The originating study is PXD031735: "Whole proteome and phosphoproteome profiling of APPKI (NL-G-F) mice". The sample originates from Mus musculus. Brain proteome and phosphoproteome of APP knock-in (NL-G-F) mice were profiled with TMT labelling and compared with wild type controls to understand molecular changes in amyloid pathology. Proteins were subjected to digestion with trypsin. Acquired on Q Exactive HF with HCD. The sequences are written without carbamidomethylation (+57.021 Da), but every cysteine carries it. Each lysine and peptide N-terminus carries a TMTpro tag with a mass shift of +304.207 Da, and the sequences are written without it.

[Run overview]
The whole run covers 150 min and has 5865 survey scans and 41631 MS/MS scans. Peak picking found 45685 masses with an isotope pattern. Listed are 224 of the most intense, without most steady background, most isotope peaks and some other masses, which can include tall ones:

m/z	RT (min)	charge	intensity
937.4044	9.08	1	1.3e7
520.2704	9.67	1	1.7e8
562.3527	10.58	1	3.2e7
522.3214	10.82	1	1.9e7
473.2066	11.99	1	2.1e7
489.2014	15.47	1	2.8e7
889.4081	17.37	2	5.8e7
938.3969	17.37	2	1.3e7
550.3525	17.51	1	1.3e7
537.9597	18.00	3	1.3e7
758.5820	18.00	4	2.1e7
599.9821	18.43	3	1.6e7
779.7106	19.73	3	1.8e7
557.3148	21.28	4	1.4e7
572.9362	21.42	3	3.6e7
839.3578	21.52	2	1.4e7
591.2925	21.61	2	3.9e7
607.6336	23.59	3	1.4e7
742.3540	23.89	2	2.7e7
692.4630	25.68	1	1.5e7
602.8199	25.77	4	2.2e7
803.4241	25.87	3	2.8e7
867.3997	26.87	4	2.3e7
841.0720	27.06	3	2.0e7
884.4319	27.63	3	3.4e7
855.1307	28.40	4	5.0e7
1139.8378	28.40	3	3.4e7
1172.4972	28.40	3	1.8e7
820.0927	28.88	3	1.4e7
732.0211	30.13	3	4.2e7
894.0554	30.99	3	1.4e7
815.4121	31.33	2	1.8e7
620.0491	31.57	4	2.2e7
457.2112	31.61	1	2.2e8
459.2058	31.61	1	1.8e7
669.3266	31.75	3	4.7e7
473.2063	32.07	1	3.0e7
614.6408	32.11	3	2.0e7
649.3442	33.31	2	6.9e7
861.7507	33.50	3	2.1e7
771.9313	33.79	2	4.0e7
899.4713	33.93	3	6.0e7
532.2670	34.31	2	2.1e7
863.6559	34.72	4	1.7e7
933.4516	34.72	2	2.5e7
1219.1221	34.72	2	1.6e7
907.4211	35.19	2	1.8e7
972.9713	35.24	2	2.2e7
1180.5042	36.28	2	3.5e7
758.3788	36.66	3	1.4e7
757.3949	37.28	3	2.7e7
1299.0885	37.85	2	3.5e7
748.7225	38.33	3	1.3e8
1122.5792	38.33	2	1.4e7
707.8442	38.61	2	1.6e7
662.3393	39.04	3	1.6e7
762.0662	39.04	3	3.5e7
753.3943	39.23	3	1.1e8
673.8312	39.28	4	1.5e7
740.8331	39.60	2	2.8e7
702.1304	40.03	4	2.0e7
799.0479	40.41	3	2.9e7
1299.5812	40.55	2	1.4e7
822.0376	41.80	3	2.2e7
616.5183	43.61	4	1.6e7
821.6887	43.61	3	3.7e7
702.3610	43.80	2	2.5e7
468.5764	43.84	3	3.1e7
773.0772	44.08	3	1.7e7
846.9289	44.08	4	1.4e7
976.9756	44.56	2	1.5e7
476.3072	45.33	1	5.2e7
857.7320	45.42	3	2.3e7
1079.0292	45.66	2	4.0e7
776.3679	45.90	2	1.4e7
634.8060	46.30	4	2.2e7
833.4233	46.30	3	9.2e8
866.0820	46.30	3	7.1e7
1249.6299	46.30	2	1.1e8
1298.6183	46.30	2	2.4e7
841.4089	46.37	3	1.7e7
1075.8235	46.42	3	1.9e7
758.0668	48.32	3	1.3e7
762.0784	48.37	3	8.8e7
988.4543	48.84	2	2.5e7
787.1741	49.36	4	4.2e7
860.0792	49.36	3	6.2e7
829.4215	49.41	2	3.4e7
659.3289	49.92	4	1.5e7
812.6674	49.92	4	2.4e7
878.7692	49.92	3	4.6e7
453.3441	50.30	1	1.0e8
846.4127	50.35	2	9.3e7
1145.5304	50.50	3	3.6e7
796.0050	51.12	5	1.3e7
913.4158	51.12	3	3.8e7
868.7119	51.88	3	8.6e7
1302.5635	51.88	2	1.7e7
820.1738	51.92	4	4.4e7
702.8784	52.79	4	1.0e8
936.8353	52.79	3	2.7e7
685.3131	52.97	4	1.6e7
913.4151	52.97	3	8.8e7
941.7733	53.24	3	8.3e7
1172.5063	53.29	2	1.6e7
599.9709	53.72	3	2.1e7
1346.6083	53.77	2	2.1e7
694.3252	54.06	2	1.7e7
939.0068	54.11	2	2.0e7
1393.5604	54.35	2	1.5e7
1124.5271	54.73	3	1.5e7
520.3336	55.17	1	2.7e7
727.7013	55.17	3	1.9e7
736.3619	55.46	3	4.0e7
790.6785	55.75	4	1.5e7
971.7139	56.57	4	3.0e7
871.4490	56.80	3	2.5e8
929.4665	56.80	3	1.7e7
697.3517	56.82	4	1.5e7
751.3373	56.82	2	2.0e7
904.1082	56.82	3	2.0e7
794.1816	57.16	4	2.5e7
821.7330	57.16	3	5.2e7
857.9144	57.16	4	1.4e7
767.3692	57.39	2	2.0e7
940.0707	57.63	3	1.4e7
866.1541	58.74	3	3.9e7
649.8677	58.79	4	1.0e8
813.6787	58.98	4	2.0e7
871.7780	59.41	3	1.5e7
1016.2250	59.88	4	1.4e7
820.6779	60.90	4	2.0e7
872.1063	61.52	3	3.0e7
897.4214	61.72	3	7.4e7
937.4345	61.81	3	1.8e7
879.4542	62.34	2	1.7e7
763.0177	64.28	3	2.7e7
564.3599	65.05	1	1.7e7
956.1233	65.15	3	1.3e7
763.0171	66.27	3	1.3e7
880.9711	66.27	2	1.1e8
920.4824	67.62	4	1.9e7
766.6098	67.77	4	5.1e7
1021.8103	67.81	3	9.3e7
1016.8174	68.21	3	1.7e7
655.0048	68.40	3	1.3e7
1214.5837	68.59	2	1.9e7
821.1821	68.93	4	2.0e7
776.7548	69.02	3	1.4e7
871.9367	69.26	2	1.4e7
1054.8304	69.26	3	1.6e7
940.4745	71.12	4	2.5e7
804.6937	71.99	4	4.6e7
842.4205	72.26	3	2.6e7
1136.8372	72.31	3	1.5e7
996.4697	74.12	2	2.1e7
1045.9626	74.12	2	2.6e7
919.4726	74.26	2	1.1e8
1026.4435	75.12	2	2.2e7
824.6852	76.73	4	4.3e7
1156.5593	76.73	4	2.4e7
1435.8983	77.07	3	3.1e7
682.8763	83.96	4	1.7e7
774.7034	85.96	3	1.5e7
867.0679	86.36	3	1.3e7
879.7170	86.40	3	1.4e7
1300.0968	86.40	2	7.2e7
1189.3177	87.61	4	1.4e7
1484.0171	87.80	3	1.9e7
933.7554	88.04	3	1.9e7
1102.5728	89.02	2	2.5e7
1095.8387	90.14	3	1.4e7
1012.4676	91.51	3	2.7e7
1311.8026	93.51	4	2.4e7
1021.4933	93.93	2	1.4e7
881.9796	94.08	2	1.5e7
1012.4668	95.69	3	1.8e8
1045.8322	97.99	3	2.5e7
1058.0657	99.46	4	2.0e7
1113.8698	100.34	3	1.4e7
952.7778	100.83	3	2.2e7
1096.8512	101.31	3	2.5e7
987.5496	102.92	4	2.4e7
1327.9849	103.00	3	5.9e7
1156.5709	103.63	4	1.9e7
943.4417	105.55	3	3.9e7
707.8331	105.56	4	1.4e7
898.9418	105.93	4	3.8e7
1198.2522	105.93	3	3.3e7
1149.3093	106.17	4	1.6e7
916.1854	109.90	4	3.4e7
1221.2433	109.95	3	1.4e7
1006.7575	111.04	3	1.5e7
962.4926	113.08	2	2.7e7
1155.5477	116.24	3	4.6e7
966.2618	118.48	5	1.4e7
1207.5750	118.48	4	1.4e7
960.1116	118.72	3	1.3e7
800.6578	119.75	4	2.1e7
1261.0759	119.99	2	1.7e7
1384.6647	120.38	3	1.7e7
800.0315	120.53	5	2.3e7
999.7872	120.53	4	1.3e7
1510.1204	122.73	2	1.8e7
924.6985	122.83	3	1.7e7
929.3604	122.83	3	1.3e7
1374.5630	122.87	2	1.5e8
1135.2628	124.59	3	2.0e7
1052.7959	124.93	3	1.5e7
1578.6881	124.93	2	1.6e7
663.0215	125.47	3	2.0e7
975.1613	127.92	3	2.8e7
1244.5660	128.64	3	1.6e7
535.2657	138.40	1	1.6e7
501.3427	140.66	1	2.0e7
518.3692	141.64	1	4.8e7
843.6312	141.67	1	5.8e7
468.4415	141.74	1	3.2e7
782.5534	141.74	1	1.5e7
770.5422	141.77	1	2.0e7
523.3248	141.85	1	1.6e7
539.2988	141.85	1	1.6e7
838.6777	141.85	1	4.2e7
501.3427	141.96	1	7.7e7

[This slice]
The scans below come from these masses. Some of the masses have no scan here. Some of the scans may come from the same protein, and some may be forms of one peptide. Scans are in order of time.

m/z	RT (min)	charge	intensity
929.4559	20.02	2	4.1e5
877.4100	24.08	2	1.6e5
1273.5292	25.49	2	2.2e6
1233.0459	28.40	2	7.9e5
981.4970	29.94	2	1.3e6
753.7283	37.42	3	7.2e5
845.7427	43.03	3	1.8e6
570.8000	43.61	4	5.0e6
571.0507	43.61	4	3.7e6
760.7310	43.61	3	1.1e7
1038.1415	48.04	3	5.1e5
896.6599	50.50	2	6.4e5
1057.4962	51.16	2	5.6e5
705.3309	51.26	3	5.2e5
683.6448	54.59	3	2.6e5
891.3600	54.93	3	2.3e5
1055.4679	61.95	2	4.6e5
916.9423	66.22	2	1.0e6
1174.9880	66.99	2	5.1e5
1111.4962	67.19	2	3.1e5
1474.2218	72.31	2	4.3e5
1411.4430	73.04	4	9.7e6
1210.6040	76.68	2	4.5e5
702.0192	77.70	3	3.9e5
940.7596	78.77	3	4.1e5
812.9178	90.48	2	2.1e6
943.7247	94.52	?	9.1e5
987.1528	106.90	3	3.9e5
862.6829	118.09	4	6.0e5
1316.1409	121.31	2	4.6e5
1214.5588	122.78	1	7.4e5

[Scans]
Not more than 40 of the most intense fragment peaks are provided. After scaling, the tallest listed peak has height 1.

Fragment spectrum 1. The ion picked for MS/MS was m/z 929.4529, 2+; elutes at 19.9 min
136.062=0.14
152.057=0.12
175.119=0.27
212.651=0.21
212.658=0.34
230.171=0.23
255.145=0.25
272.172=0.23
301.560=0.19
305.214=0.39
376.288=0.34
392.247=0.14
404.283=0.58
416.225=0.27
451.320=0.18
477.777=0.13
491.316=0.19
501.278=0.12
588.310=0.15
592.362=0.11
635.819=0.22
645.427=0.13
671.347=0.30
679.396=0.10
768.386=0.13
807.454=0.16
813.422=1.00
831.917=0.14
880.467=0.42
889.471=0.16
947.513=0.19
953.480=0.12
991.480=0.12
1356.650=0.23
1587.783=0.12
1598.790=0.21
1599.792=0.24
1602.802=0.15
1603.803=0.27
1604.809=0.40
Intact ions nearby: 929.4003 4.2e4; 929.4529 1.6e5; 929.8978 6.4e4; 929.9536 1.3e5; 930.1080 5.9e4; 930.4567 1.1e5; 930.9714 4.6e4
Proposed sequence: VSTSQAS[+79.9663]PQSAASPR
Chance of being right: 99%
Identified fragments: 175.12 [y1+], 255.15 [y2-NH3+], 272.17 [y2+], 305.21 [tag ion], 376.29 [a1+], 404.28 [b1+], 491.32 [b2+], 501.28 [y5+], 588.31 [y6+], 592.36 [b3+], 679.40 [b4+], 807.45 [b5+], 813.42 [y8+], 880.47 [precursor-H3PO4++], 947.51 [b7-H3PO4+], 953.48 [y10-H3PO4+], 1356.65 [y14-H3PO4+]

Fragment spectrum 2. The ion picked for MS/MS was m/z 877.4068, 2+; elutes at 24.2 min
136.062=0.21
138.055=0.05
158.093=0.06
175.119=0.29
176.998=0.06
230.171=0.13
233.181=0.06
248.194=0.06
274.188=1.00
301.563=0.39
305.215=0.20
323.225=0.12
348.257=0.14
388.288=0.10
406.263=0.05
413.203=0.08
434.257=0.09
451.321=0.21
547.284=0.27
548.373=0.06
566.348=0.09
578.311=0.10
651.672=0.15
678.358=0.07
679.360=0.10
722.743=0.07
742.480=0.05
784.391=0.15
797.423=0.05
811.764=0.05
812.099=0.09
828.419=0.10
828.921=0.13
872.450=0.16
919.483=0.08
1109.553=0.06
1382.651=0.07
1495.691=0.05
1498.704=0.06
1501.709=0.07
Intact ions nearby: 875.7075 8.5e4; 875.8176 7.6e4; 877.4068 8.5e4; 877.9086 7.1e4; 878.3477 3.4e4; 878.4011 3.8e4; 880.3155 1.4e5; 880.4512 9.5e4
Proposed sequence: EGSHS[+79.9663]PLDSADVR
Chance of being right: 99%
Identified fragments: 158.09 [y1-NH3+], 175.12 [y1+], 274.19 [y2+], 305.22 [tag ion], 406.26 [a1+], 413.20 [PLDS internal], 434.26 [b1+], 547.28 [y5+], 578.31 [b3+], 784.39 [b5-H3PO4+], 828.42 [precursor-H3PO4++], 828.92 [precursor-H3PO4++ 13C], 872.45 [y8+], 1109.55 [b8-H3PO4+], 1382.65 [b11-H3PO4+]

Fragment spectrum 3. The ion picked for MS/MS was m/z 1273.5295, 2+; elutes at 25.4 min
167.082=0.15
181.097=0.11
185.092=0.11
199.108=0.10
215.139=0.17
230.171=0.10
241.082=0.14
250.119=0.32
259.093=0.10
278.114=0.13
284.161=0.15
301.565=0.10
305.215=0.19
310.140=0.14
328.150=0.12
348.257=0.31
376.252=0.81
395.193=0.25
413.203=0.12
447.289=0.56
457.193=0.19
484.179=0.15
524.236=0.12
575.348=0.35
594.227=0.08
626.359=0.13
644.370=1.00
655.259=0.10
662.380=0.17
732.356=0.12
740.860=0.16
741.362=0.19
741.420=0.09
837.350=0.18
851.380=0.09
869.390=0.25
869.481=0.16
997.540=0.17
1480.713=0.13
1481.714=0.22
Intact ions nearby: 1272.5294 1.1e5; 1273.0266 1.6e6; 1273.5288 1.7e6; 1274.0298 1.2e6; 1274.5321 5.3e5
Proposed sequence: AAQS[+79.9663]PQQHSSGDPTEEES[+79.9663]PV isolated at M+1
Chance of being right: 85%
Also possible: AAQS[+79.9663]PQQHSSGDPT[+79.9663]EEESPV isolated at M+1 [5%]
Localization is not certain.
Identified fragments (first sequence): 181.10 [PT-H2O internal], 199.11 [PT internal], 215.14 [y2+], 241.08 [EE-H2O internal], 259.09 [EE internal], 284.16 [y3-H3PO4+], 305.22 [tag ion], 310.14 [PTE-H2O internal], 328.15 [PTE internal], 348.26 [a1+], 376.25 [b1+], 413.20 [y4-H3PO4+], 447.29 [b2+], 457.19 [PTEE internal], 575.35 [b3+], 644.37 [b4-H3PO4+], 740.86 [b12-H3PO4++], 741.36 [b12-H3PO4++ 13C], 741.42 [b5-H3PO4+], 869.39 [y8-H3PO4+], 869.48 [b6-H3PO4+], 997.54 [b7-H3PO4+], 1480.71 [b12-H3PO4+], 1481.71 [b12-H3PO4+ 13C]

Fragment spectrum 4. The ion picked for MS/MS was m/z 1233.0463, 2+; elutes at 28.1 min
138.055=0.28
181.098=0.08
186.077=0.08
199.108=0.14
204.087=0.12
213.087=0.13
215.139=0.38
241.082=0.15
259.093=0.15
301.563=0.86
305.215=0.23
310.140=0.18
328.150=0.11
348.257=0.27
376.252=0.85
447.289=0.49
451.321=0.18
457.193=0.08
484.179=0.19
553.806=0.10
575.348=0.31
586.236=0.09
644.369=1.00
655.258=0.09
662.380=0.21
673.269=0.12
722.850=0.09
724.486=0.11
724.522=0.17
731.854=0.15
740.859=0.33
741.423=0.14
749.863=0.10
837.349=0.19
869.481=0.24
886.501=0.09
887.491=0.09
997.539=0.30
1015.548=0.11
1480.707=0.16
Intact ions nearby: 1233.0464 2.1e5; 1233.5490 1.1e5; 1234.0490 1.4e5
Proposed sequence: AAQSPQQHSSGDPTEEES[+79.9663]PV
Chance of being right: 40%
Also possible: AAQSPQQHS[+79.9663]SGDPTEEESPV [25%]; AAQSPQQHSS[+79.9663]GDPTEEESPV [15%]; something else [20%]
Localization is not certain.
Identified fragments (first sequence): 181.10 [PT-H2O internal], 199.11 [PT internal], 213.09 [DP internal], 215.14 [y2+], 241.08 [EE-H2O internal], 259.09 [EE internal], 305.22 [tag ion], 310.14 [PTE-H2O internal], 328.15 [PTE internal], 348.26 [a1+], 376.25 [b1+], 447.29 [b2+], 457.19 [PTEE internal], 575.35 [b3+], 586.24 [PTEEE internal], 644.37 [b4-H2O+], 662.38 [b4+], 740.86 [b12-H2O++], 741.42 [b5-H2O+], 749.86 [b12++], 869.48 [b6-H2O+], 887.49 [b6+], 997.54 [b7-H2O+], 1015.55 [b7+], 1480.71 [b12-H2O+]

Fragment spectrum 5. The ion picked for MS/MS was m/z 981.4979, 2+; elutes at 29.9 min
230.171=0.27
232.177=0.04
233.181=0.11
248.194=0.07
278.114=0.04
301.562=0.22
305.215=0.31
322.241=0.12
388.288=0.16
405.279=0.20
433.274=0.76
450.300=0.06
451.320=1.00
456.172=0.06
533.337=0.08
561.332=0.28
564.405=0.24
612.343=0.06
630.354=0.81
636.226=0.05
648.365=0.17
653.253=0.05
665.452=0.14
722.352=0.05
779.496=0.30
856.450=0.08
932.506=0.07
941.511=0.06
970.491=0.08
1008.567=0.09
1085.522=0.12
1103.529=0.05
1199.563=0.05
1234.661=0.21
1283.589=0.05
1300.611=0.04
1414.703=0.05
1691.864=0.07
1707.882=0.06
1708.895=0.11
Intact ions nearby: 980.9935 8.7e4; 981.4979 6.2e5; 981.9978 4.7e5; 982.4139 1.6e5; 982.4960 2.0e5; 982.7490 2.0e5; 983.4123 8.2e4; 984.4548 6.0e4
Proposed sequence: QQS[+79.9663]PENDNTIK
Chance of being right: 99%
Identified fragments: 305.22 [tag ion], 405.28 [a1+], 433.27 [b1+], 451.32 [y1+], 456.17 [PEND internal], 533.34 [a2+], 561.33 [b2+], 564.41 [y2+], 630.35 [b3-H3PO4+], 665.45 [y3+], 779.50 [y4+], 856.45 [b5-H3PO4+], 932.51 [precursor-H3PO4++], 970.49 [b6-H3PO4+], 1008.57 [y6+], 1085.52 [b7-H3PO4+], 1199.56 [b8-H3PO4+], 1234.66 [y8+], 1300.61 [b9-H3PO4+]

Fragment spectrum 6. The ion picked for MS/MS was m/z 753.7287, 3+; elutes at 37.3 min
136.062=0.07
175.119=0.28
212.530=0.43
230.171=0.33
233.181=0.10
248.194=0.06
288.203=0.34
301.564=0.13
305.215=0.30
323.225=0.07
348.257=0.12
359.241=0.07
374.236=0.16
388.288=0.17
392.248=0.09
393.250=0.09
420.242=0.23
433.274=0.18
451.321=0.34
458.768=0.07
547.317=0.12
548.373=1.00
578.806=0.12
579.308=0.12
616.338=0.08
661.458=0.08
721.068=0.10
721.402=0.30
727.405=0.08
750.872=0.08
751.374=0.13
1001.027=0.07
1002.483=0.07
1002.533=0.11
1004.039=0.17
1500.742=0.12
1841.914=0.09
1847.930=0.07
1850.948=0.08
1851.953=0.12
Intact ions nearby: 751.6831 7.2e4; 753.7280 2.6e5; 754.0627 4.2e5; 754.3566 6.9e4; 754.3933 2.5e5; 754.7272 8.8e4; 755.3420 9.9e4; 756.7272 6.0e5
Proposed sequence: QNS[+79.9663]ATRPDNTEIPK
Chance of being right: 80%
Also possible: QNSAT[+79.9663]RPDNTEIPK [20%]
Localization is not certain.
Identified fragments (first sequence): 305.22 [tag ion], 433.27 [b1+], 451.32 [y1+], 547.32 [b2+], 548.37 [y2+], 578.81 [b8-H3PO4++], 579.31 [b8-H3PO4++ 13C], 616.34 [b3-H3PO4+], 661.46 [y3+], 721.07 [precursor-H3PO4+++], 750.87 [b11-H3PO4++], 751.37 [b11-H3PO4++ 13C], 1500.74 [b11-H3PO4+]

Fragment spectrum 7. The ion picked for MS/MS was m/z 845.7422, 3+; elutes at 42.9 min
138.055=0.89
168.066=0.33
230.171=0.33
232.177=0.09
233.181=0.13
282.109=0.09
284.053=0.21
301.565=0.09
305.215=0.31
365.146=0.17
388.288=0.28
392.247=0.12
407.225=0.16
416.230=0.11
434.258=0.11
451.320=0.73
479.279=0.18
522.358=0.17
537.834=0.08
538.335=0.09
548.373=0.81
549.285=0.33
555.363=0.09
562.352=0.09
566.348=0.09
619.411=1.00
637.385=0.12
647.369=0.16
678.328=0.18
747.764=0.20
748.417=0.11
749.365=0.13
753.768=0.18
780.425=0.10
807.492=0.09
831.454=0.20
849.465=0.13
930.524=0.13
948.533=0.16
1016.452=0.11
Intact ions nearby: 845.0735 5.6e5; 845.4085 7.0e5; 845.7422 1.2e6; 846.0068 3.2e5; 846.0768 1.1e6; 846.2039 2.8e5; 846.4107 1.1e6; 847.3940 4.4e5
Proposed sequence: EDEAS[+79.9663]T[+79.9663]DVDEKPK
Chance of being right: 99%
Identified fragments: 305.22 [tag ion], 434.26 [b1+], 451.32 [y1+], 548.37 [y2+], 549.29 [b2+], 555.36 [y4++], 678.33 [b3+], 749.37 [b4+]

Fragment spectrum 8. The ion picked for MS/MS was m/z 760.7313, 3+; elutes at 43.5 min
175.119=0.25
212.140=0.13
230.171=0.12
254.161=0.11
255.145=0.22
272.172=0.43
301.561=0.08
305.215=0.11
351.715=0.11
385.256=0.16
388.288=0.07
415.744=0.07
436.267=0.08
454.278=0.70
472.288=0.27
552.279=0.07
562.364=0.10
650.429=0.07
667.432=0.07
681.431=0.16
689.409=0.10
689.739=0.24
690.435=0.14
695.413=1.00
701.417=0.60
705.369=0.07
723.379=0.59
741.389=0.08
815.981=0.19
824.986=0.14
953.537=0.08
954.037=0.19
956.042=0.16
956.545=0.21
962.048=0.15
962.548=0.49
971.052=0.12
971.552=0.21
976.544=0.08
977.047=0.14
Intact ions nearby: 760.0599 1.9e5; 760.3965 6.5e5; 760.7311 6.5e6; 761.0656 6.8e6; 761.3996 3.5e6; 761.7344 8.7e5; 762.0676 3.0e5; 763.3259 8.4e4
Proposed sequence: TRAS[+79.9663]QVKPGDS[+79.9663]LPR
Chance of being right: 85%
Also possible: T[+79.9663]RASQVKPGDS[+79.9663]LPR [10%]
Localization is not certain.
Identified fragments (first sequence): 175.12 [y1+], 254.16 [y2-H2O+], 255.15 [y2-NH3+], 272.17 [y2+], 305.22 [tag ion], 351.72 [b4-H3PO4++], 385.26 [y3+], 415.74 [b5-H3PO4++], 454.28 [y4-H3PO4+], 562.36 [b2+], 681.43 [b7-H3PO4++], 723.38 [y7-H3PO4+], 815.98 [b10-H3PO4++]

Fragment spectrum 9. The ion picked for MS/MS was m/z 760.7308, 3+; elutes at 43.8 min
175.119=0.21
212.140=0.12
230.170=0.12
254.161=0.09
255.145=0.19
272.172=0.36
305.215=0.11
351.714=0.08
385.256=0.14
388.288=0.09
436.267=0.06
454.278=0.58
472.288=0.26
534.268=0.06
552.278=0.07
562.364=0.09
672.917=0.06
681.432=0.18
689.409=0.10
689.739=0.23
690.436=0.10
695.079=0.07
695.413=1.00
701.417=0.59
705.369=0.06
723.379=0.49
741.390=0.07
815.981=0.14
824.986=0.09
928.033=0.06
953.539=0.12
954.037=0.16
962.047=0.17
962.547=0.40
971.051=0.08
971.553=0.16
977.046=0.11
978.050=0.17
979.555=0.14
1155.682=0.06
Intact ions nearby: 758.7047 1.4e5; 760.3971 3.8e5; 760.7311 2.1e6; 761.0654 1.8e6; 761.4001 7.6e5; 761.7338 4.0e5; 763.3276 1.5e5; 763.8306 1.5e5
The same precursor as scan 8 and at about the same time. The peaks in common include scan 8's b2+, y1+, y2+ and y3+.
Proposed sequence: TRAS[+79.9663]QVKPGDS[+79.9663]LPR
Chance of being right: 90%
Also possible: T[+79.9663]RASQVKPGDS[+79.9663]LPR [10%]
Localization is not certain.
Identified fragments (first sequence): 175.12 [y1+], 254.16 [y2-H2O+], 255.15 [y2-NH3+], 272.17 [y2+], 305.22 [tag ion], 351.71 [b4-H3PO4++], 385.26 [y3+], 454.28 [y4-H3PO4+], 562.36 [b2+], 681.43 [b7-H3PO4++], 723.38 [y7-H3PO4+], 815.98 [b10-H3PO4++], 1155.68 [y8-H3PO4+]

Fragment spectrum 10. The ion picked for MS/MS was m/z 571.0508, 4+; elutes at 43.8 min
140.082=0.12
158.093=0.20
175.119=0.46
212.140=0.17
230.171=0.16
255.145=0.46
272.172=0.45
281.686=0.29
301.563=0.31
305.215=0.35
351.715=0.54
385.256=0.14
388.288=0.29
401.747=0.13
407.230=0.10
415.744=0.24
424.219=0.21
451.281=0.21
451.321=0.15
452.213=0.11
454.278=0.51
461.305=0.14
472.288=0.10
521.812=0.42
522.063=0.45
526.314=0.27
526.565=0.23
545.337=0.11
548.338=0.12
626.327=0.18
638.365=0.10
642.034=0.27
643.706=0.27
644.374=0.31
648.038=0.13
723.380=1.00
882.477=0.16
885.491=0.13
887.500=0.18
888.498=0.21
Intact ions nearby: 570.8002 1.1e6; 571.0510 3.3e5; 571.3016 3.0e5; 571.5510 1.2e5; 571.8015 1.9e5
Proposed sequence: TRAS[+79.9663]QVKPGDS[+79.9663]LPR isolated at M+1
Chance of being right: 98%
Identified fragments: 158.09 [y1-NH3+], 175.12 [y1+], 255.15 [y2-NH3+], 272.17 [y2+], 281.69 [b2++], 305.22 [tag ion], 351.72 [b4-H3PO4++], 385.26 [y3+], 415.74 [b5-H3PO4++], 454.28 [y4-H3PO4+], 545.34 [b2-NH3+], 626.33 [y6-H3PO4+], 723.38 [y7-H3PO4+]

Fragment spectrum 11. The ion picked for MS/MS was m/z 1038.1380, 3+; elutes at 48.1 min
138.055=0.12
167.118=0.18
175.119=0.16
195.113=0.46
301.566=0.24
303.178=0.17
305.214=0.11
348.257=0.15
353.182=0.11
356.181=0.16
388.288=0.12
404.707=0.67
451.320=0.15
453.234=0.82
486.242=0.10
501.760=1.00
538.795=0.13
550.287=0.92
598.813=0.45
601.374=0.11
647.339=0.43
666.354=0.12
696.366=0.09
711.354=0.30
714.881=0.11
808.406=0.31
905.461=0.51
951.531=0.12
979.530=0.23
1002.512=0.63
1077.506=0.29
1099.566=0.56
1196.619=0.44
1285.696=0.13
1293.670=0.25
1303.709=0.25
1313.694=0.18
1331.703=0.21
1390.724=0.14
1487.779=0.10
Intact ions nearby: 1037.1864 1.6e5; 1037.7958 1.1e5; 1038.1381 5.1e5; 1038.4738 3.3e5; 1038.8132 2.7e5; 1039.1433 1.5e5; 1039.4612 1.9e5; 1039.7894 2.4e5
Proposed sequence: not identified

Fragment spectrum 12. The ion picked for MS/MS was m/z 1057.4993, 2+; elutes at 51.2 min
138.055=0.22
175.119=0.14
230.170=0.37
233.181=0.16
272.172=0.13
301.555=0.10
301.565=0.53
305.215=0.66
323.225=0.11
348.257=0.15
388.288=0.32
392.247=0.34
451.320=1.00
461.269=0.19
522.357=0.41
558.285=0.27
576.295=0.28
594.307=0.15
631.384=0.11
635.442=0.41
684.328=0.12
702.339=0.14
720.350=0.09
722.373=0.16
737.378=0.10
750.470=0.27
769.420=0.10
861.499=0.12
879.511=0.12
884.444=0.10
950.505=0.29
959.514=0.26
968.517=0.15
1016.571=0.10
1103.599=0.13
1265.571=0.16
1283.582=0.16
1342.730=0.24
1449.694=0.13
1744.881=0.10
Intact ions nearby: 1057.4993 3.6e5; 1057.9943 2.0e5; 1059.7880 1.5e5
Proposed sequence: SSDGS[+79.9663]LS[+79.9663]HEDLAK
Chance of being right: 35%
Also possible: SS[+79.9663]DGSLS[+79.9663]HEDLAK [30%]; SS[+79.9663]DGS[+79.9663]LSHEDLAK [20%]
Localization is not certain.
Identified fragments (first sequence): 305.22 [tag ion], 392.25 [b1+], 451.32 [y1+], 461.27 [b2-H2O+], 522.36 [y2+], 576.30 [b3-H2O+], 594.31 [b3+], 635.44 [y3+], 720.35 [b5-H3PO4+], 750.47 [y4+], 861.50 [y5-H2O+], 879.51 [y5+], 1016.57 [y6+]

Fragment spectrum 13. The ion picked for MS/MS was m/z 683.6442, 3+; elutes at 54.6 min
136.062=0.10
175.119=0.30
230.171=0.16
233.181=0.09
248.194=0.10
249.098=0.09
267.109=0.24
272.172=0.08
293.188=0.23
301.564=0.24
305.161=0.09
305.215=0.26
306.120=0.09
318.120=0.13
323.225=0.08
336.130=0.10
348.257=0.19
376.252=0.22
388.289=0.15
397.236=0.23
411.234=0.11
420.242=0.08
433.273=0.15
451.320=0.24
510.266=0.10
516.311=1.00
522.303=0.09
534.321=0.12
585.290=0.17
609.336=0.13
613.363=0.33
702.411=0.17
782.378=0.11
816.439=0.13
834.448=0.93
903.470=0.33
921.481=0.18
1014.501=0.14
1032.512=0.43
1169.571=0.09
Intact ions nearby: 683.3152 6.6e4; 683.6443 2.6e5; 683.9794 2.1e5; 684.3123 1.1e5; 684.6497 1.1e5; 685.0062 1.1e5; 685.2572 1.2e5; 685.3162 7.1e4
Proposed sequence: AGT[+79.9663]PAHES[+79.9663]PQSSIFR
Chance of being right: 99%
Identified fragments: 175.12 [y1+], 249.10 [HE-H2O internal], 267.11 [HE internal], 305.16 [y2-NH3+], 305.22 [tag ion], 348.26 [a1+], 376.25 [b1+], 411.23 [b6-H3PO4++], 433.27 [b2+], 516.31 [b3-H3PO4+], 522.30 [y4+], 585.29 [y10-H3PO4++], 609.34 [y5+], 613.36 [b4-H3PO4+], 782.38 [b5+], 816.44 [y7-H2O+], 834.45 [y7+], 903.47 [y8-H3PO4+], 1032.51 [y9-H3PO4+], 1169.57 [y10-H3PO4+]

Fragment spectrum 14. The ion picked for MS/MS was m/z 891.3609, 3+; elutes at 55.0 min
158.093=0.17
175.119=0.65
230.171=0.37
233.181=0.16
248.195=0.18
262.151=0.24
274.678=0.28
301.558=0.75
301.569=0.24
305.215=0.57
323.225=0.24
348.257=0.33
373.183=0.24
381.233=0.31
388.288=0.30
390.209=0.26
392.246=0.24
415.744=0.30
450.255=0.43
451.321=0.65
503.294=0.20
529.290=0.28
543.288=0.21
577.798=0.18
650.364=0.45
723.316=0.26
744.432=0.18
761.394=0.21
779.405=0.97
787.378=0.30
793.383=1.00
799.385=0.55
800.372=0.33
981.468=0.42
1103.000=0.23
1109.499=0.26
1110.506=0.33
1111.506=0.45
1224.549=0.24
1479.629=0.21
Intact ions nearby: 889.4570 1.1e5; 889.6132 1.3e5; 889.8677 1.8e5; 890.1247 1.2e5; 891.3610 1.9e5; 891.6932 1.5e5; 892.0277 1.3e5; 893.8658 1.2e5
Proposed sequence: SRVNS[+79.9663]S[+79.9663]GES[+79.9663]GGESDEFLQSR
Chance of being right: 99%
Identified fragments: 158.09 [y1-NH3+], 175.12 [y1+], 262.15 [y2+], 274.68 [b2++], 305.22 [tag ion], 373.18 [y3-NH3+], 381.23 [b4++], 390.21 [y3+], 392.25 [b1+], 415.74 [b5-H3PO4++], 503.29 [y4+], 650.36 [y5+], 744.43 [b4-NH3+], 761.39 [y6-H2O+], 779.41 [y6+], 981.47 [y8+], 1110.51 [y9+], 1111.51 [y9+ 13C], 1224.55 [y11+], 1479.63 [y14-H3PO4+]

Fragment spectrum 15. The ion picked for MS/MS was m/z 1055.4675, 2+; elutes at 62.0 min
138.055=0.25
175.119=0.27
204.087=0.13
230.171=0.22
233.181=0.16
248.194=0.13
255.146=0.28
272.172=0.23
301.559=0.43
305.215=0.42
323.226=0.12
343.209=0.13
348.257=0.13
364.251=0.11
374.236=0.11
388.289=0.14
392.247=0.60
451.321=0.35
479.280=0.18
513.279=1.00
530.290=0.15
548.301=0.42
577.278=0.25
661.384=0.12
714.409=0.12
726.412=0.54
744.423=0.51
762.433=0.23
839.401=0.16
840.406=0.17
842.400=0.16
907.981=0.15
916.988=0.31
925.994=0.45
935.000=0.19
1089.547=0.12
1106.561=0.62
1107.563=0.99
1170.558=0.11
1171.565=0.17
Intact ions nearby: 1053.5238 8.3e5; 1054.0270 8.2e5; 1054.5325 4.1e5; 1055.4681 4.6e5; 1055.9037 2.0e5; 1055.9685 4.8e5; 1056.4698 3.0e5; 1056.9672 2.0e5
Proposed sequence: SSS[+79.9663]LT[+79.9663]PGLGGPDSM[+15.9949]APR
Chance of being right: 95%
Identified fragments: 175.12 [y1+], 255.15 [y2-NH3+], 272.17 [y2+], 305.22 [tag ion], 343.21 [y3+], 364.25 [a1+], 392.25 [b1+], 479.28 [b2+], 513.28 [y5-CH4SO+], 548.30 [b3-H3PO4+], 577.28 [y5+], 661.38 [b4-H3PO4+], 839.40 [y9-CH4SO+], 842.40 [b5-H3PO4+], 1106.56 [y12-CH4SO+], 1170.56 [y12+]

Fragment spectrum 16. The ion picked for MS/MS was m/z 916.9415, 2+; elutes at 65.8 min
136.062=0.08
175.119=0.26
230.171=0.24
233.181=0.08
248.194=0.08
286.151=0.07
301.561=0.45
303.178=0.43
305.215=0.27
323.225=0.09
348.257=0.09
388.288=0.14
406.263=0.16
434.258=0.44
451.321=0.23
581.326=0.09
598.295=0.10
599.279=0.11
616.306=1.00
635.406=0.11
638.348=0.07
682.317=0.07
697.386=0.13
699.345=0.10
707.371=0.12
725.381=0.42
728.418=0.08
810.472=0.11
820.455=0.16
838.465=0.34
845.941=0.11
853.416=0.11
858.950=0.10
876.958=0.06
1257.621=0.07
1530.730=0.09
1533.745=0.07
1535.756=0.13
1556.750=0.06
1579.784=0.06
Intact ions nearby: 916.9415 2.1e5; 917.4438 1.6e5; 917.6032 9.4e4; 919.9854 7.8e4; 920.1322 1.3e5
Proposed sequence: EFGSLPTT[+79.9663]PSEQR
Chance of being right: 95%
Identified fragments: 175.12 [y1+], 286.15 [y2-NH3+], 303.18 [y2+], 305.22 [tag ion], 406.26 [a1+], 434.26 [b1+], 581.33 [b2+], 598.30 [y5-H2O+], 599.28 [y5-NH3+], 616.31 [y5+], 638.35 [b3+], 697.39 [a4+], 699.35 [y6-H3PO4+], 707.37 [b4-H2O+], 725.38 [b4+], 810.47 [a5+], 820.46 [b5-H2O+], 838.47 [b5+]

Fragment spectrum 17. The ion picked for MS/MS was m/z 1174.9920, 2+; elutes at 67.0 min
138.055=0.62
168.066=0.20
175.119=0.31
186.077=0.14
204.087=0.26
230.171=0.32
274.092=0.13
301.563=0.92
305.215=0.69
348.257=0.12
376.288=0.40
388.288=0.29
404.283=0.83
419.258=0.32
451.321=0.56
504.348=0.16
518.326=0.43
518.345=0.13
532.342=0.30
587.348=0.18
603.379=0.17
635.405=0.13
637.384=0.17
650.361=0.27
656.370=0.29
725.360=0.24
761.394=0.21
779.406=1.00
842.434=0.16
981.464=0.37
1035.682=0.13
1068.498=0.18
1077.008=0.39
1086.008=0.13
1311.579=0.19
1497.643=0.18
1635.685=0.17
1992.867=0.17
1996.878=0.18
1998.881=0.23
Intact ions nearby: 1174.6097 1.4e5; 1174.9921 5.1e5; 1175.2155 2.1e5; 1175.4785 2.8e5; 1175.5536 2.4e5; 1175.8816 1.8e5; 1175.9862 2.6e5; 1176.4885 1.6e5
Compared with scan 14, this peptide measures about 323.09 Da lighter. The peaks in common include that scan's y1+, y5+, y6+ and y8+.
Proposed sequence: VNS[+79.9663]S[+79.9663]GESGGESDEFLQSR
Chance of being right: 90%
Identified fragments: 175.12 [y1+], 305.22 [tag ion], 376.29 [a1+], 404.28 [b1+], 518.33 [b2+], 587.35 [b3-H3PO4+], 650.36 [y5+], 761.39 [y6-H2O+], 779.41 [y6+], 981.46 [y8+], 1311.58 [y12+], 1497.64 [y14+]

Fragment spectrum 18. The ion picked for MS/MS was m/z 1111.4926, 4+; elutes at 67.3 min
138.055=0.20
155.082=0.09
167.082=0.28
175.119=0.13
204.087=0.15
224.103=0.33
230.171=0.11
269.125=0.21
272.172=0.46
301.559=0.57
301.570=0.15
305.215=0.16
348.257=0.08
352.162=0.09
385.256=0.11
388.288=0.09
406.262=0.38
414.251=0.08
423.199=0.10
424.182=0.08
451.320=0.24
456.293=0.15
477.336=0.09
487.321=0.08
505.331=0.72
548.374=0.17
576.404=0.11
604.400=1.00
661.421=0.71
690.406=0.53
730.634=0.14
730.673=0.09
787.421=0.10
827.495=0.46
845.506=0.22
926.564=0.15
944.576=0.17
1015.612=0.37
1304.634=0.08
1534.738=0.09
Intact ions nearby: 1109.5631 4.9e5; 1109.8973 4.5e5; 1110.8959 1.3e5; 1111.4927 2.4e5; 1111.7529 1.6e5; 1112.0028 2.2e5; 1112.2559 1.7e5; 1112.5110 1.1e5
Proposed sequence: TVVGPSVAPGNTAPS[+79.9663]PS[+79.9663]SPTS[+79.9663]PTPDGTASSEM[+15.9949]NNPHAIPR
Chance of being right: 10%
Also possible: TVVGPSVAPGNTAPS[+79.9663]PS[+79.9663]S[+79.9663]PTSPTPDGTASSEM[+15.9949]NNPHAIPR [10%]; TVVGPSVAPGNT[+79.9663]APS[+79.9663]PSSPTS[+79.9663]PTPDGTASSEM[+15.9949]NNPHAIPR [10%]; TVVGPSVAPGNT[+79.9663]APS[+79.9663]PSS[+79.9663]PTSPTPDGTASSEM[+15.9949]NNPHAIPR [5%]; something else [65%]
Localization is not certain.
Identified fragments (first sequence): 155.08 [GP internal], 175.12 [y1+], 269.13 [PGN internal], 272.17 [y2+], 305.22 [tag ion], 385.26 [y3+], 406.26 [b1+], 456.29 [y4+], 477.34 [a2+], 487.32 [b2-H2O+], 505.33 [b2+], 576.40 [a3+], 604.40 [b3+], 661.42 [b4+], 690.41 [y6+], 787.42 [y7-NH3+], 827.50 [b6-H2O+], 845.51 [b6+], 926.56 [b7-H2O+], 944.58 [b7+], 1015.61 [b8+], 1304.63 [y12-CH4SO+]

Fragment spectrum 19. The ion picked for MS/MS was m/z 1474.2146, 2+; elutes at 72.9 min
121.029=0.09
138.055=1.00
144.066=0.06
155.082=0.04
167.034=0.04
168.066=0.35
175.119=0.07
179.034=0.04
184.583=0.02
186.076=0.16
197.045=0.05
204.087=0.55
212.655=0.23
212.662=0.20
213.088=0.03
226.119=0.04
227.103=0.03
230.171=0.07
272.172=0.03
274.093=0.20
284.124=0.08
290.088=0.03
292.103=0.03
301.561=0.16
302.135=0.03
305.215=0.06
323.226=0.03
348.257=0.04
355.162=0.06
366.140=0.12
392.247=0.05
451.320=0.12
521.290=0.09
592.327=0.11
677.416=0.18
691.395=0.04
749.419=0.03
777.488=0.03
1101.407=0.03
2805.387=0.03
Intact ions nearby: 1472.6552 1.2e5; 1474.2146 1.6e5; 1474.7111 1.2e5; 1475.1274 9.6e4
Proposed sequence: SEAVGPEPGSSGEETS[+79.9663]DAVVPEK isolated at M+1
Chance of being right: 35%
Also possible: SEAVGPEPGSSGEET[+79.9663]SDAVVPEK isolated at M+1 [25%]; SEAVGPEPGSS[+79.9663]GEETSDAVVPEK isolated at M+1 [15%]; SEAVGPEPGS[+79.9663]SGEETSDAVVPEK isolated at M+1 [10%]; something else [15%]
Localization is not certain.
Identified fragments (first sequence): 305.22 [tag ion], 392.25 [b1+], 451.32 [y1+], 521.29 [b2+], 592.33 [b3+], 677.42 [y3+], 691.40 [b4+]

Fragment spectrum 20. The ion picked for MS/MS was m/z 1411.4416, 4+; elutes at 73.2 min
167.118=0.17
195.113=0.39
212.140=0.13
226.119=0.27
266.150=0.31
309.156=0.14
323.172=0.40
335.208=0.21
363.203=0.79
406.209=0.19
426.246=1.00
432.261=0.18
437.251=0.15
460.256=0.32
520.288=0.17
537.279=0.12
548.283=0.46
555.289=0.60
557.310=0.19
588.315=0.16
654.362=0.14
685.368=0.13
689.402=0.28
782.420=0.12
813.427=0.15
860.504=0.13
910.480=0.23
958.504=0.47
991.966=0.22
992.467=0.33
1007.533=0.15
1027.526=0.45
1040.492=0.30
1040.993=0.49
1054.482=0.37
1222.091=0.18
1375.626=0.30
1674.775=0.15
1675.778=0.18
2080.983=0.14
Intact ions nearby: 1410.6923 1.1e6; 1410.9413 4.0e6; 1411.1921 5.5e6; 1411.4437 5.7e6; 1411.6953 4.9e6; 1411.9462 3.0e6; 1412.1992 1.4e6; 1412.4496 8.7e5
Proposed sequence: unassigned

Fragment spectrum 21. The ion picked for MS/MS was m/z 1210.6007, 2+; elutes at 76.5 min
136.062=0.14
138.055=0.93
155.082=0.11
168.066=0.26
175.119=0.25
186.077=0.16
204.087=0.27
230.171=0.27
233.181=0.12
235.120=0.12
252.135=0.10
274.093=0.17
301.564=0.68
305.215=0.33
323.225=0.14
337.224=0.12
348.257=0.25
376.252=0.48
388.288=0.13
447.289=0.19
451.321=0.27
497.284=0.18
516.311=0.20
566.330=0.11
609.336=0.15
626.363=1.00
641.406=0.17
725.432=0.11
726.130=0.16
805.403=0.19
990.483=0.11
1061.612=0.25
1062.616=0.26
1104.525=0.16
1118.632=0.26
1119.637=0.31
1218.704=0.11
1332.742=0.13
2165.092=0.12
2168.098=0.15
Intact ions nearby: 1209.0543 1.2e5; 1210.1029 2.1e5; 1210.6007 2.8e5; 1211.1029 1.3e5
Proposed sequence: AAS[+79.9663]GGSSGENVGPPAAVPGPLSR isolated at M+1
Chance of being right: 70%
Also possible: AASGGS[+79.9663]SGENVGPPAAVPGPLSR isolated at M+1 [15%]; AASGGSS[+79.9663]GENVGPPAAVPGPLSR isolated at M+1 [5%]
Localization is not certain.
Identified fragments (first sequence): 175.12 [y1+], 252.14 [GPP internal], 305.22 [tag ion], 348.26 [a1+], 376.25 [b1+], 447.29 [b2+], 516.31 [b3-H3PO4+], 609.34 [y6-NH3+], 626.36 [y6+], 725.43 [y7+], 990.48 [b9-H3PO4+], 1061.61 [y11+], 1062.62 [y11+ 13C], 1104.53 [b10-H3PO4+], 1118.63 [y12+], 1119.64 [y12+ 13C]

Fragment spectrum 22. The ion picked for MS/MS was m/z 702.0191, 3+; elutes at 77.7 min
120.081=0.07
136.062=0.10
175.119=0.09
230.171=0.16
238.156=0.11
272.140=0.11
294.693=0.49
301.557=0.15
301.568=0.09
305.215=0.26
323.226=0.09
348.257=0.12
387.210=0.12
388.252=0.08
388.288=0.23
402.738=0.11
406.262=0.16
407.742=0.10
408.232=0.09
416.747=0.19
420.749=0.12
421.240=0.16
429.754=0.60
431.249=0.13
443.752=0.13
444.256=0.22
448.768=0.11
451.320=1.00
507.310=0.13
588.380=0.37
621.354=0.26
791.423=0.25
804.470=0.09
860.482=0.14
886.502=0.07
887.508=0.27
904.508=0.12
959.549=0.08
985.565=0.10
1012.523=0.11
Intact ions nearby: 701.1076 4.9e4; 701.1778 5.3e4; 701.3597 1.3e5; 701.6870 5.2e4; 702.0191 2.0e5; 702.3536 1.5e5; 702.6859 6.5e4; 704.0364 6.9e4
Proposed sequence: TTNTS[+79.9663]LVTS[+79.9663]FHK
Chance of being right: 50%
Also possible: TTNTSLVT[+79.9663]S[+79.9663]FHK [25%]; TTNT[+79.9663]SLVTS[+79.9663]FHK [20%]
Localization is not certain.
Identified fragments (first sequence): 120.08 [imm F], 294.69 [y2++], 305.22 [tag ion], 402.74 [y4-H3PO4++], 406.26 [b1+], 451.32 [y1+], 507.31 [b2+], 588.38 [y2+], 621.35 [b3+], 791.42 [b5-H3PO4+], 804.47 [y4-H3PO4+], 904.51 [b6-H3PO4+]

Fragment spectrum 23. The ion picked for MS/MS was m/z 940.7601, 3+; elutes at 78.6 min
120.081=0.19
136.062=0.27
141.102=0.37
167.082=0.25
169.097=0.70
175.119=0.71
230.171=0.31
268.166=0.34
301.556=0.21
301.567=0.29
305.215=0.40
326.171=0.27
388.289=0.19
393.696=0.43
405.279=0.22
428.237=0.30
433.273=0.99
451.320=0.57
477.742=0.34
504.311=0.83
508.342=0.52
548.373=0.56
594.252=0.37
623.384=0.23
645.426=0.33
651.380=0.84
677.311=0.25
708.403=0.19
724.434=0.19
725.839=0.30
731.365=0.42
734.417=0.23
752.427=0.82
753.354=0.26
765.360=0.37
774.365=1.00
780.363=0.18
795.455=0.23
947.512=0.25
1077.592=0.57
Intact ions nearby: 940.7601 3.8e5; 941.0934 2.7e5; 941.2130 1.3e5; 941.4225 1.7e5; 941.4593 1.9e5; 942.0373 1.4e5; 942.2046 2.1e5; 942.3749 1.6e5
Proposed sequence: QAFTPIDPPSGS[+79.9663]ADVS[+79.9663]PAGDRDR
Chance of being right: 45%
Also possible: QAFTPIDPPS[+79.9663]GSADVS[+79.9663]PAGDRDR [40%]
Localization is not certain.
Identified fragments (first sequence): 120.08 [imm F], 141.10 [PA-CO internal], 169.10 [PA internal], 175.12 [y1+], 305.22 [tag ion], 326.17 [PID internal], 393.70 [y7++], 405.28 [a1+], 428.24 [y3-H2O+], 433.27 [b1+], 477.74 [y9-H3PO4++], 504.31 [b2+], 623.38 [a3+], 651.38 [b3+], 724.43 [a4+], 734.42 [b4-H2O+], 752.43 [b4+], 1077.59 [b7+]

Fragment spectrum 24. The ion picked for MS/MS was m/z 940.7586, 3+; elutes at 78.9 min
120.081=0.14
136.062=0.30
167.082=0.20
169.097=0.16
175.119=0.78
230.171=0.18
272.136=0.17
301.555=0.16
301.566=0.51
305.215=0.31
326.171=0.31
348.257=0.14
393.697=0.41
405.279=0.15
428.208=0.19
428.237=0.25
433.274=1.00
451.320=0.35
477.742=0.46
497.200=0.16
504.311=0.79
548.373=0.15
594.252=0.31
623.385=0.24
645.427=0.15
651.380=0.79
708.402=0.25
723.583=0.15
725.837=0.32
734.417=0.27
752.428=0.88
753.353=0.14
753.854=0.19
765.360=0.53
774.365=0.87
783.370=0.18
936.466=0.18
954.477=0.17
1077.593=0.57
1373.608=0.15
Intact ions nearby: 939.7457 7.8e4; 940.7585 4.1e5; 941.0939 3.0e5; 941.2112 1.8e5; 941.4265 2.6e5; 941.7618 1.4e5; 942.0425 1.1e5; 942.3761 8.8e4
Proposed sequence: QAFTPIDPPSGS[+79.9663]ADVS[+79.9663]PAGDRDR
Chance of being right: 45%
Also possible: QAFTPIDPPS[+79.9663]GSADVS[+79.9663]PAGDRDR [45%]
Localization is not certain.
Identified fragments (first sequence): 120.08 [imm F], 169.10 [PA internal], 175.12 [y1+], 272.14 [y2-H2O+], 305.22 [tag ion], 326.17 [PID internal], 393.70 [y7++], 405.28 [a1+], 428.21 [y8-H3PO4++], 428.24 [y3-H2O+], 433.27 [b1+], 477.74 [y9-H3PO4++], 504.31 [b2+], 623.39 [a3+], 651.38 [b3+], 734.42 [b4-H2O+], 752.43 [b4+], 954.48 [y9-H3PO4+], 1077.59 [b7+]

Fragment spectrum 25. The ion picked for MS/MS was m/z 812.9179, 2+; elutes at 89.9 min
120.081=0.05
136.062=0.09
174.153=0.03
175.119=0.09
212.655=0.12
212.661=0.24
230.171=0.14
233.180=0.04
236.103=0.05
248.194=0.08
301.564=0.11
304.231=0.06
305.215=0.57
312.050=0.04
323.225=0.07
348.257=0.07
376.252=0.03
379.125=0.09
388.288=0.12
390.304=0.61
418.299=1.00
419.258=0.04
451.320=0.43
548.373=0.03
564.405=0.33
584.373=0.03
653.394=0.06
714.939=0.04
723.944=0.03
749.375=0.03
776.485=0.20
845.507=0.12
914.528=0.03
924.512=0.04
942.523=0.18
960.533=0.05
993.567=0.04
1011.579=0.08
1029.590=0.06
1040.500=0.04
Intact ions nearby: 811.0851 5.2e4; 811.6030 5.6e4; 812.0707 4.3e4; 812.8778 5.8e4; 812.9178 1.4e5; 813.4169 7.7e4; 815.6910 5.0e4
Proposed sequence: IPS[+79.9663]S[+79.9663]PDLK
Chance of being right: 99%
Identified fragments: 305.22 [tag ion], 390.30 [a1+], 418.30 [b1+], 451.32 [y1+], 564.41 [y2+], 584.37 [b3-H3PO4+], 776.49 [y4+], 845.51 [y5-H3PO4+]

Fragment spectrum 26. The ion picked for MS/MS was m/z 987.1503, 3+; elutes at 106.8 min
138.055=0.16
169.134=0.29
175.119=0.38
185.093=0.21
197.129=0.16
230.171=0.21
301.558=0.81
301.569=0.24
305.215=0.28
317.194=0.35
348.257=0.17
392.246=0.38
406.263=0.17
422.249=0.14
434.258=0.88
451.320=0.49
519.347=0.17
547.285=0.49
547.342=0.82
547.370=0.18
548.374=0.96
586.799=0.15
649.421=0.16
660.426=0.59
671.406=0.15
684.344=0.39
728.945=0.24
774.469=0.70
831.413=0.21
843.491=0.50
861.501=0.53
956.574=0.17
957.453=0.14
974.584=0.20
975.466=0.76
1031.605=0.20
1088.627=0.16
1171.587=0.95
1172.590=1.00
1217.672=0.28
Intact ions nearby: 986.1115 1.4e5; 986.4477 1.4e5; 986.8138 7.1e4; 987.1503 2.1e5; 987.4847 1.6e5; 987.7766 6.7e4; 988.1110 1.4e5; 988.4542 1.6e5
Proposed sequence: ELLNSLGGESSGGTT[+79.9663]PVGSFHTEAAR isolated at M+1
Chance of being right: 60%
Also possible: ELLNSLGGESS[+79.9663]GGTTPVGSFHTEAAR isolated at M+1 [15%]; ELLNSLGGESSGGT[+79.9663]TPVGSFHTEAAR isolated at M+1 [10%]; ELLNSLGGES[+79.9663]SGGTTPVGSFHTEAAR isolated at M+1 [10%]
Localization is not certain.
Identified fragments (first sequence): 169.13 [PV-CO internal], 175.12 [y1+], 197.13 [PV internal], 305.22 [tag ion], 317.19 [y3+], 406.26 [a1+], 434.26 [b1+], 519.35 [a2+], 547.29 [y5+], 547.34 [b2+], 660.43 [b3+], 684.34 [y6+], 774.47 [b4+], 831.41 [y7+], 843.49 [b5-H2O+], 861.50 [b5+], 956.57 [b6-H2O+], 957.45 [y9-H2O+], 974.58 [b6+], 975.47 [y9+], 1031.61 [b7+], 1088.63 [b8+], 1171.59 [y11+], 1172.59 [y11+ 13C], 1217.67 [b9+]

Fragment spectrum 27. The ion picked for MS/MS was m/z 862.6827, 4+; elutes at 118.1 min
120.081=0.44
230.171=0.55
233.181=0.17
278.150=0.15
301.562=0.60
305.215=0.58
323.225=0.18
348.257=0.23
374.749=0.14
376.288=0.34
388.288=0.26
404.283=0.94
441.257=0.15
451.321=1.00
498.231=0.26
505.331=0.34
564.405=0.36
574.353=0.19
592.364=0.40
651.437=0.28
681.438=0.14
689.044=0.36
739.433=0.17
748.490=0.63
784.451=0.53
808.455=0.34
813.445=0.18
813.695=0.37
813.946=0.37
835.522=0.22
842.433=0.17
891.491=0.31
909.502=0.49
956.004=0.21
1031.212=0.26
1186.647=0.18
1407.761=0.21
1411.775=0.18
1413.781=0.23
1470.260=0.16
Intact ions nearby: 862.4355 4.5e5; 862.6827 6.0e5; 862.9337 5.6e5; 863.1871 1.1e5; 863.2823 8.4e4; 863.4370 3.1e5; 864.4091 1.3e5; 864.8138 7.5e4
Proposed sequence: VTSFS[+79.9663]T[+79.9663]PPTPERN[+0.9840]NRPAFFSPSLK isolated at M+1
Chance of being right: 45%
Also possible: VTSFS[+79.9663]TPPT[+79.9663]PERNNRPAFFSPSLK isolated at M+2 [20%]; VTSFST[+79.9663]PPT[+79.9663]PERNNRPAFFSPSLK isolated at M+2 [15%]; VTSFS[+79.9663]T[+79.9663]PPTPERNN[+0.9840]RPAFFSPSLK isolated at M+1 [5%]; something else [15%]
Identified fragments (first sequence): 120.08 [imm F], 305.22 [tag ion], 374.75 [y4++], 376.29 [a1+], 404.28 [b1+], 451.32 [y1+], 498.23 [PERN[+0.9840] internal], 505.33 [b2+], 564.41 [y2+], 574.35 [b3-H2O+], 592.36 [b3+], 651.44 [y3+], 689.04 [y15+++], 739.43 [b4+], 748.49 [y4+], 784.45 [y11++], 808.46 [b5-H3PO4+], 835.52 [y5+]

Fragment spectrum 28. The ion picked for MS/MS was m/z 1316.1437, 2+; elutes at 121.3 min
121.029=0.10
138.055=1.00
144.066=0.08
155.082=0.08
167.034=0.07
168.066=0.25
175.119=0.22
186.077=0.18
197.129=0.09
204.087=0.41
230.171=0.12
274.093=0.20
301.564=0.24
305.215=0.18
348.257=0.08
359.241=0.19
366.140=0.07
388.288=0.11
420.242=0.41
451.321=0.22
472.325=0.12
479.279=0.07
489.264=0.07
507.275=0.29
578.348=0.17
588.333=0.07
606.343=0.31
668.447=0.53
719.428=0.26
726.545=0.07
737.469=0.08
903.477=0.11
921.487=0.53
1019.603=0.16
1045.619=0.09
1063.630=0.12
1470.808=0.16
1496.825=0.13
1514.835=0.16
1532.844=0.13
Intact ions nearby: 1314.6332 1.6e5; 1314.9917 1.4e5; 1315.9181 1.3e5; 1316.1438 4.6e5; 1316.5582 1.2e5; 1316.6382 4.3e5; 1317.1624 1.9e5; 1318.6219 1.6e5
Proposed sequence: NSVLS[+79.9663]DPGLDSPQTS[+79.9663]PVILAR isolated at M+1
Chance of being right: 60%
Also possible: NSVLSDPGLDS[+79.9663]PQTS[+79.9663]PVILAR isolated at M+1 [10%]; something else [30%]
Localization is not certain.
Identified fragments (first sequence): 175.12 [y1+], 305.22 [tag ion], 359.24 [y3+], 472.33 [y4+], 489.26 [b2-NH3+], 588.33 [b3-NH3+], 668.45 [y6+], 737.47 [y7-H3PO4+], 1063.63 [y10-H3PO4+], 1532.84 [y15-H3PO4+]

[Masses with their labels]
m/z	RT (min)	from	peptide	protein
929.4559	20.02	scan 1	VSTSQAS[+79.9663]PQSAASPR	Rb1cc1
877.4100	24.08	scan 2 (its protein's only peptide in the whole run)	EGSHS[+79.9663]PLDSADVR	Gpsm1 (rests on one peptide)
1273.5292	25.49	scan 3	AAQS[+79.9663]PQQHSSGDPTEEES[+79.9663]PV isolated at M+1 (site uncertain)	Slc16a1
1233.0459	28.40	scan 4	AAQSPQQHSSGDPTEEES[+79.9663]PV (site uncertain)	Slc16a1
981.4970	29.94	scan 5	QQS[+79.9663]PENDNTIK	Unc79
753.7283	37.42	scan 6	QNS[+79.9663]ATRPDNTEIPK (site uncertain)	Unc79
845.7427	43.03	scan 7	EDEAS[+79.9663]T[+79.9663]DVDEKPK	Slc16a1
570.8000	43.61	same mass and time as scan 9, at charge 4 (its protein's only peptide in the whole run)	TRAS[+79.9663]QVKPGDS[+79.9663]LPR (site uncertain)	Adra2a (rests on one peptide)
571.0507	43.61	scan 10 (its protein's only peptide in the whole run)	TRAS[+79.9663]QVKPGDS[+79.9663]LPR isolated at M+1	Adra2a (rests on one peptide)
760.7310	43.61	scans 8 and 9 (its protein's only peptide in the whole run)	TRAS[+79.9663]QVKPGDS[+79.9663]LPR (site uncertain)	Adra2a (rests on one peptide)
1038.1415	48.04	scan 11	unknown	-
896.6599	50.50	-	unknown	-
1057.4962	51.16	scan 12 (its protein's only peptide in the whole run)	SSDGS[+79.9663]LS[+79.9663]HEDLAK (site uncertain)	Ppfia1 (rests on one peptide)
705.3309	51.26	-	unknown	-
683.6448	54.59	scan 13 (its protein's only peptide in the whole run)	AGT[+79.9663]PAHES[+79.9663]PQSSIFR	Fam13c (rests on one peptide)
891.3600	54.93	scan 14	SRVNS[+79.9663]S[+79.9663]GES[+79.9663]GGESDEFLQSR	Eif5b
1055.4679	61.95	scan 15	SSS[+79.9663]LT[+79.9663]PGLGGPDSM[+15.9949]APR	Shisa7
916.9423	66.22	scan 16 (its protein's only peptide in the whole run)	EFGSLPTT[+79.9663]PSEQR	Stx7 (rests on one peptide)
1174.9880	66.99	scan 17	VNS[+79.9663]S[+79.9663]GESGGESDEFLQSR	Eif5b
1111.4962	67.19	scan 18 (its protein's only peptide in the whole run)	TVVGPSVAPGNTAPS[+79.9663]PS[+79.9663]SPTS[+79.9663]PTPDGTASSEM[+15.9949]NNPHAIPR (only a guess)	Numb, if the peptide is right (rests on one peptide)
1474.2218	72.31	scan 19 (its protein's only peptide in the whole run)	SEAVGPEPGSSGEETS[+79.9663]DAVVPEK isolated at M+1 (site uncertain)	Fam13c (rests on one peptide)
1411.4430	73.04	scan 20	unknown	-
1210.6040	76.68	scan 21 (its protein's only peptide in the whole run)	AAS[+79.9663]GGSSGENVGPPAAVPGPLSR isolated at M+1 (site uncertain)	Taok2 (or a close relative) (rests on one peptide)
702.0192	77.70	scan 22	TTNTS[+79.9663]LVTS[+79.9663]FHK (site uncertain)	Rb1cc1
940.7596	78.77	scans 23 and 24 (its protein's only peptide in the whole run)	QAFTPIDPPSGS[+79.9663]ADVS[+79.9663]PAGDRDR (site uncertain)	Tsc1 (rests on one peptide)
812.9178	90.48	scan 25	IPS[+79.9663]S[+79.9663]PDLK	Kcna2
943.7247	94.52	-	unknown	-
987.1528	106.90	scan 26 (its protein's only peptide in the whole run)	ELLNSLGGESSGGTT[+79.9663]PVGSFHTEAAR isolated at M+1 (site uncertain)	Arhgef11 (rests on one peptide)
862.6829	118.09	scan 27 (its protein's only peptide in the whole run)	VTSFS[+79.9663]T[+79.9663]PPTPERN[+0.9840]NRPAFFSPSLK isolated at M+1 (modification uncertain)	Uncharacterized protein KIAA0930 homolog (Q3UE31) (rests on one peptide)
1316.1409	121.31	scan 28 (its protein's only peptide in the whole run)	NSVLS[+79.9663]DPGLDSPQTS[+79.9663]PVILAR isolated at M+1 (uncertain)	Arhgef11, if the peptide is right (rests on one peptide)
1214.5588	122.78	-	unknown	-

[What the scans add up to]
- Scans 1 and 22: 2 peptides of RB1-inducible coiled-coil protein 1 (Rb1cc1, Q9ESK9). These scans cover residues 249-260 and 640-654 of its 1588 residues.
- Scans 3, 4 and 7: 2 peptides of Monocarboxylate transporter 1 (Slc16a1, P53986). These scans cover residues 457-469 and 474-493 of its 493 residues.
- Scans 5 and 6: 2 peptides of Protein unc-79 homolog (Unc79, Q0KK59). These scans cover residues 1253-1263 and 1551-1564 of its 2596 residues.
- Scans 13 and 19: 2 peptides of Protein FAM13C (Fam13c, Q9DBR2). These scans cover residues 123-137 and 396-418 of its 601 residues.
- Scans 14 and 17: 2 peptides of Eukaryotic translation initiation factor 5B (Eif5b, Q05D44). These scans cover residues 179-198 of its 1216 residues.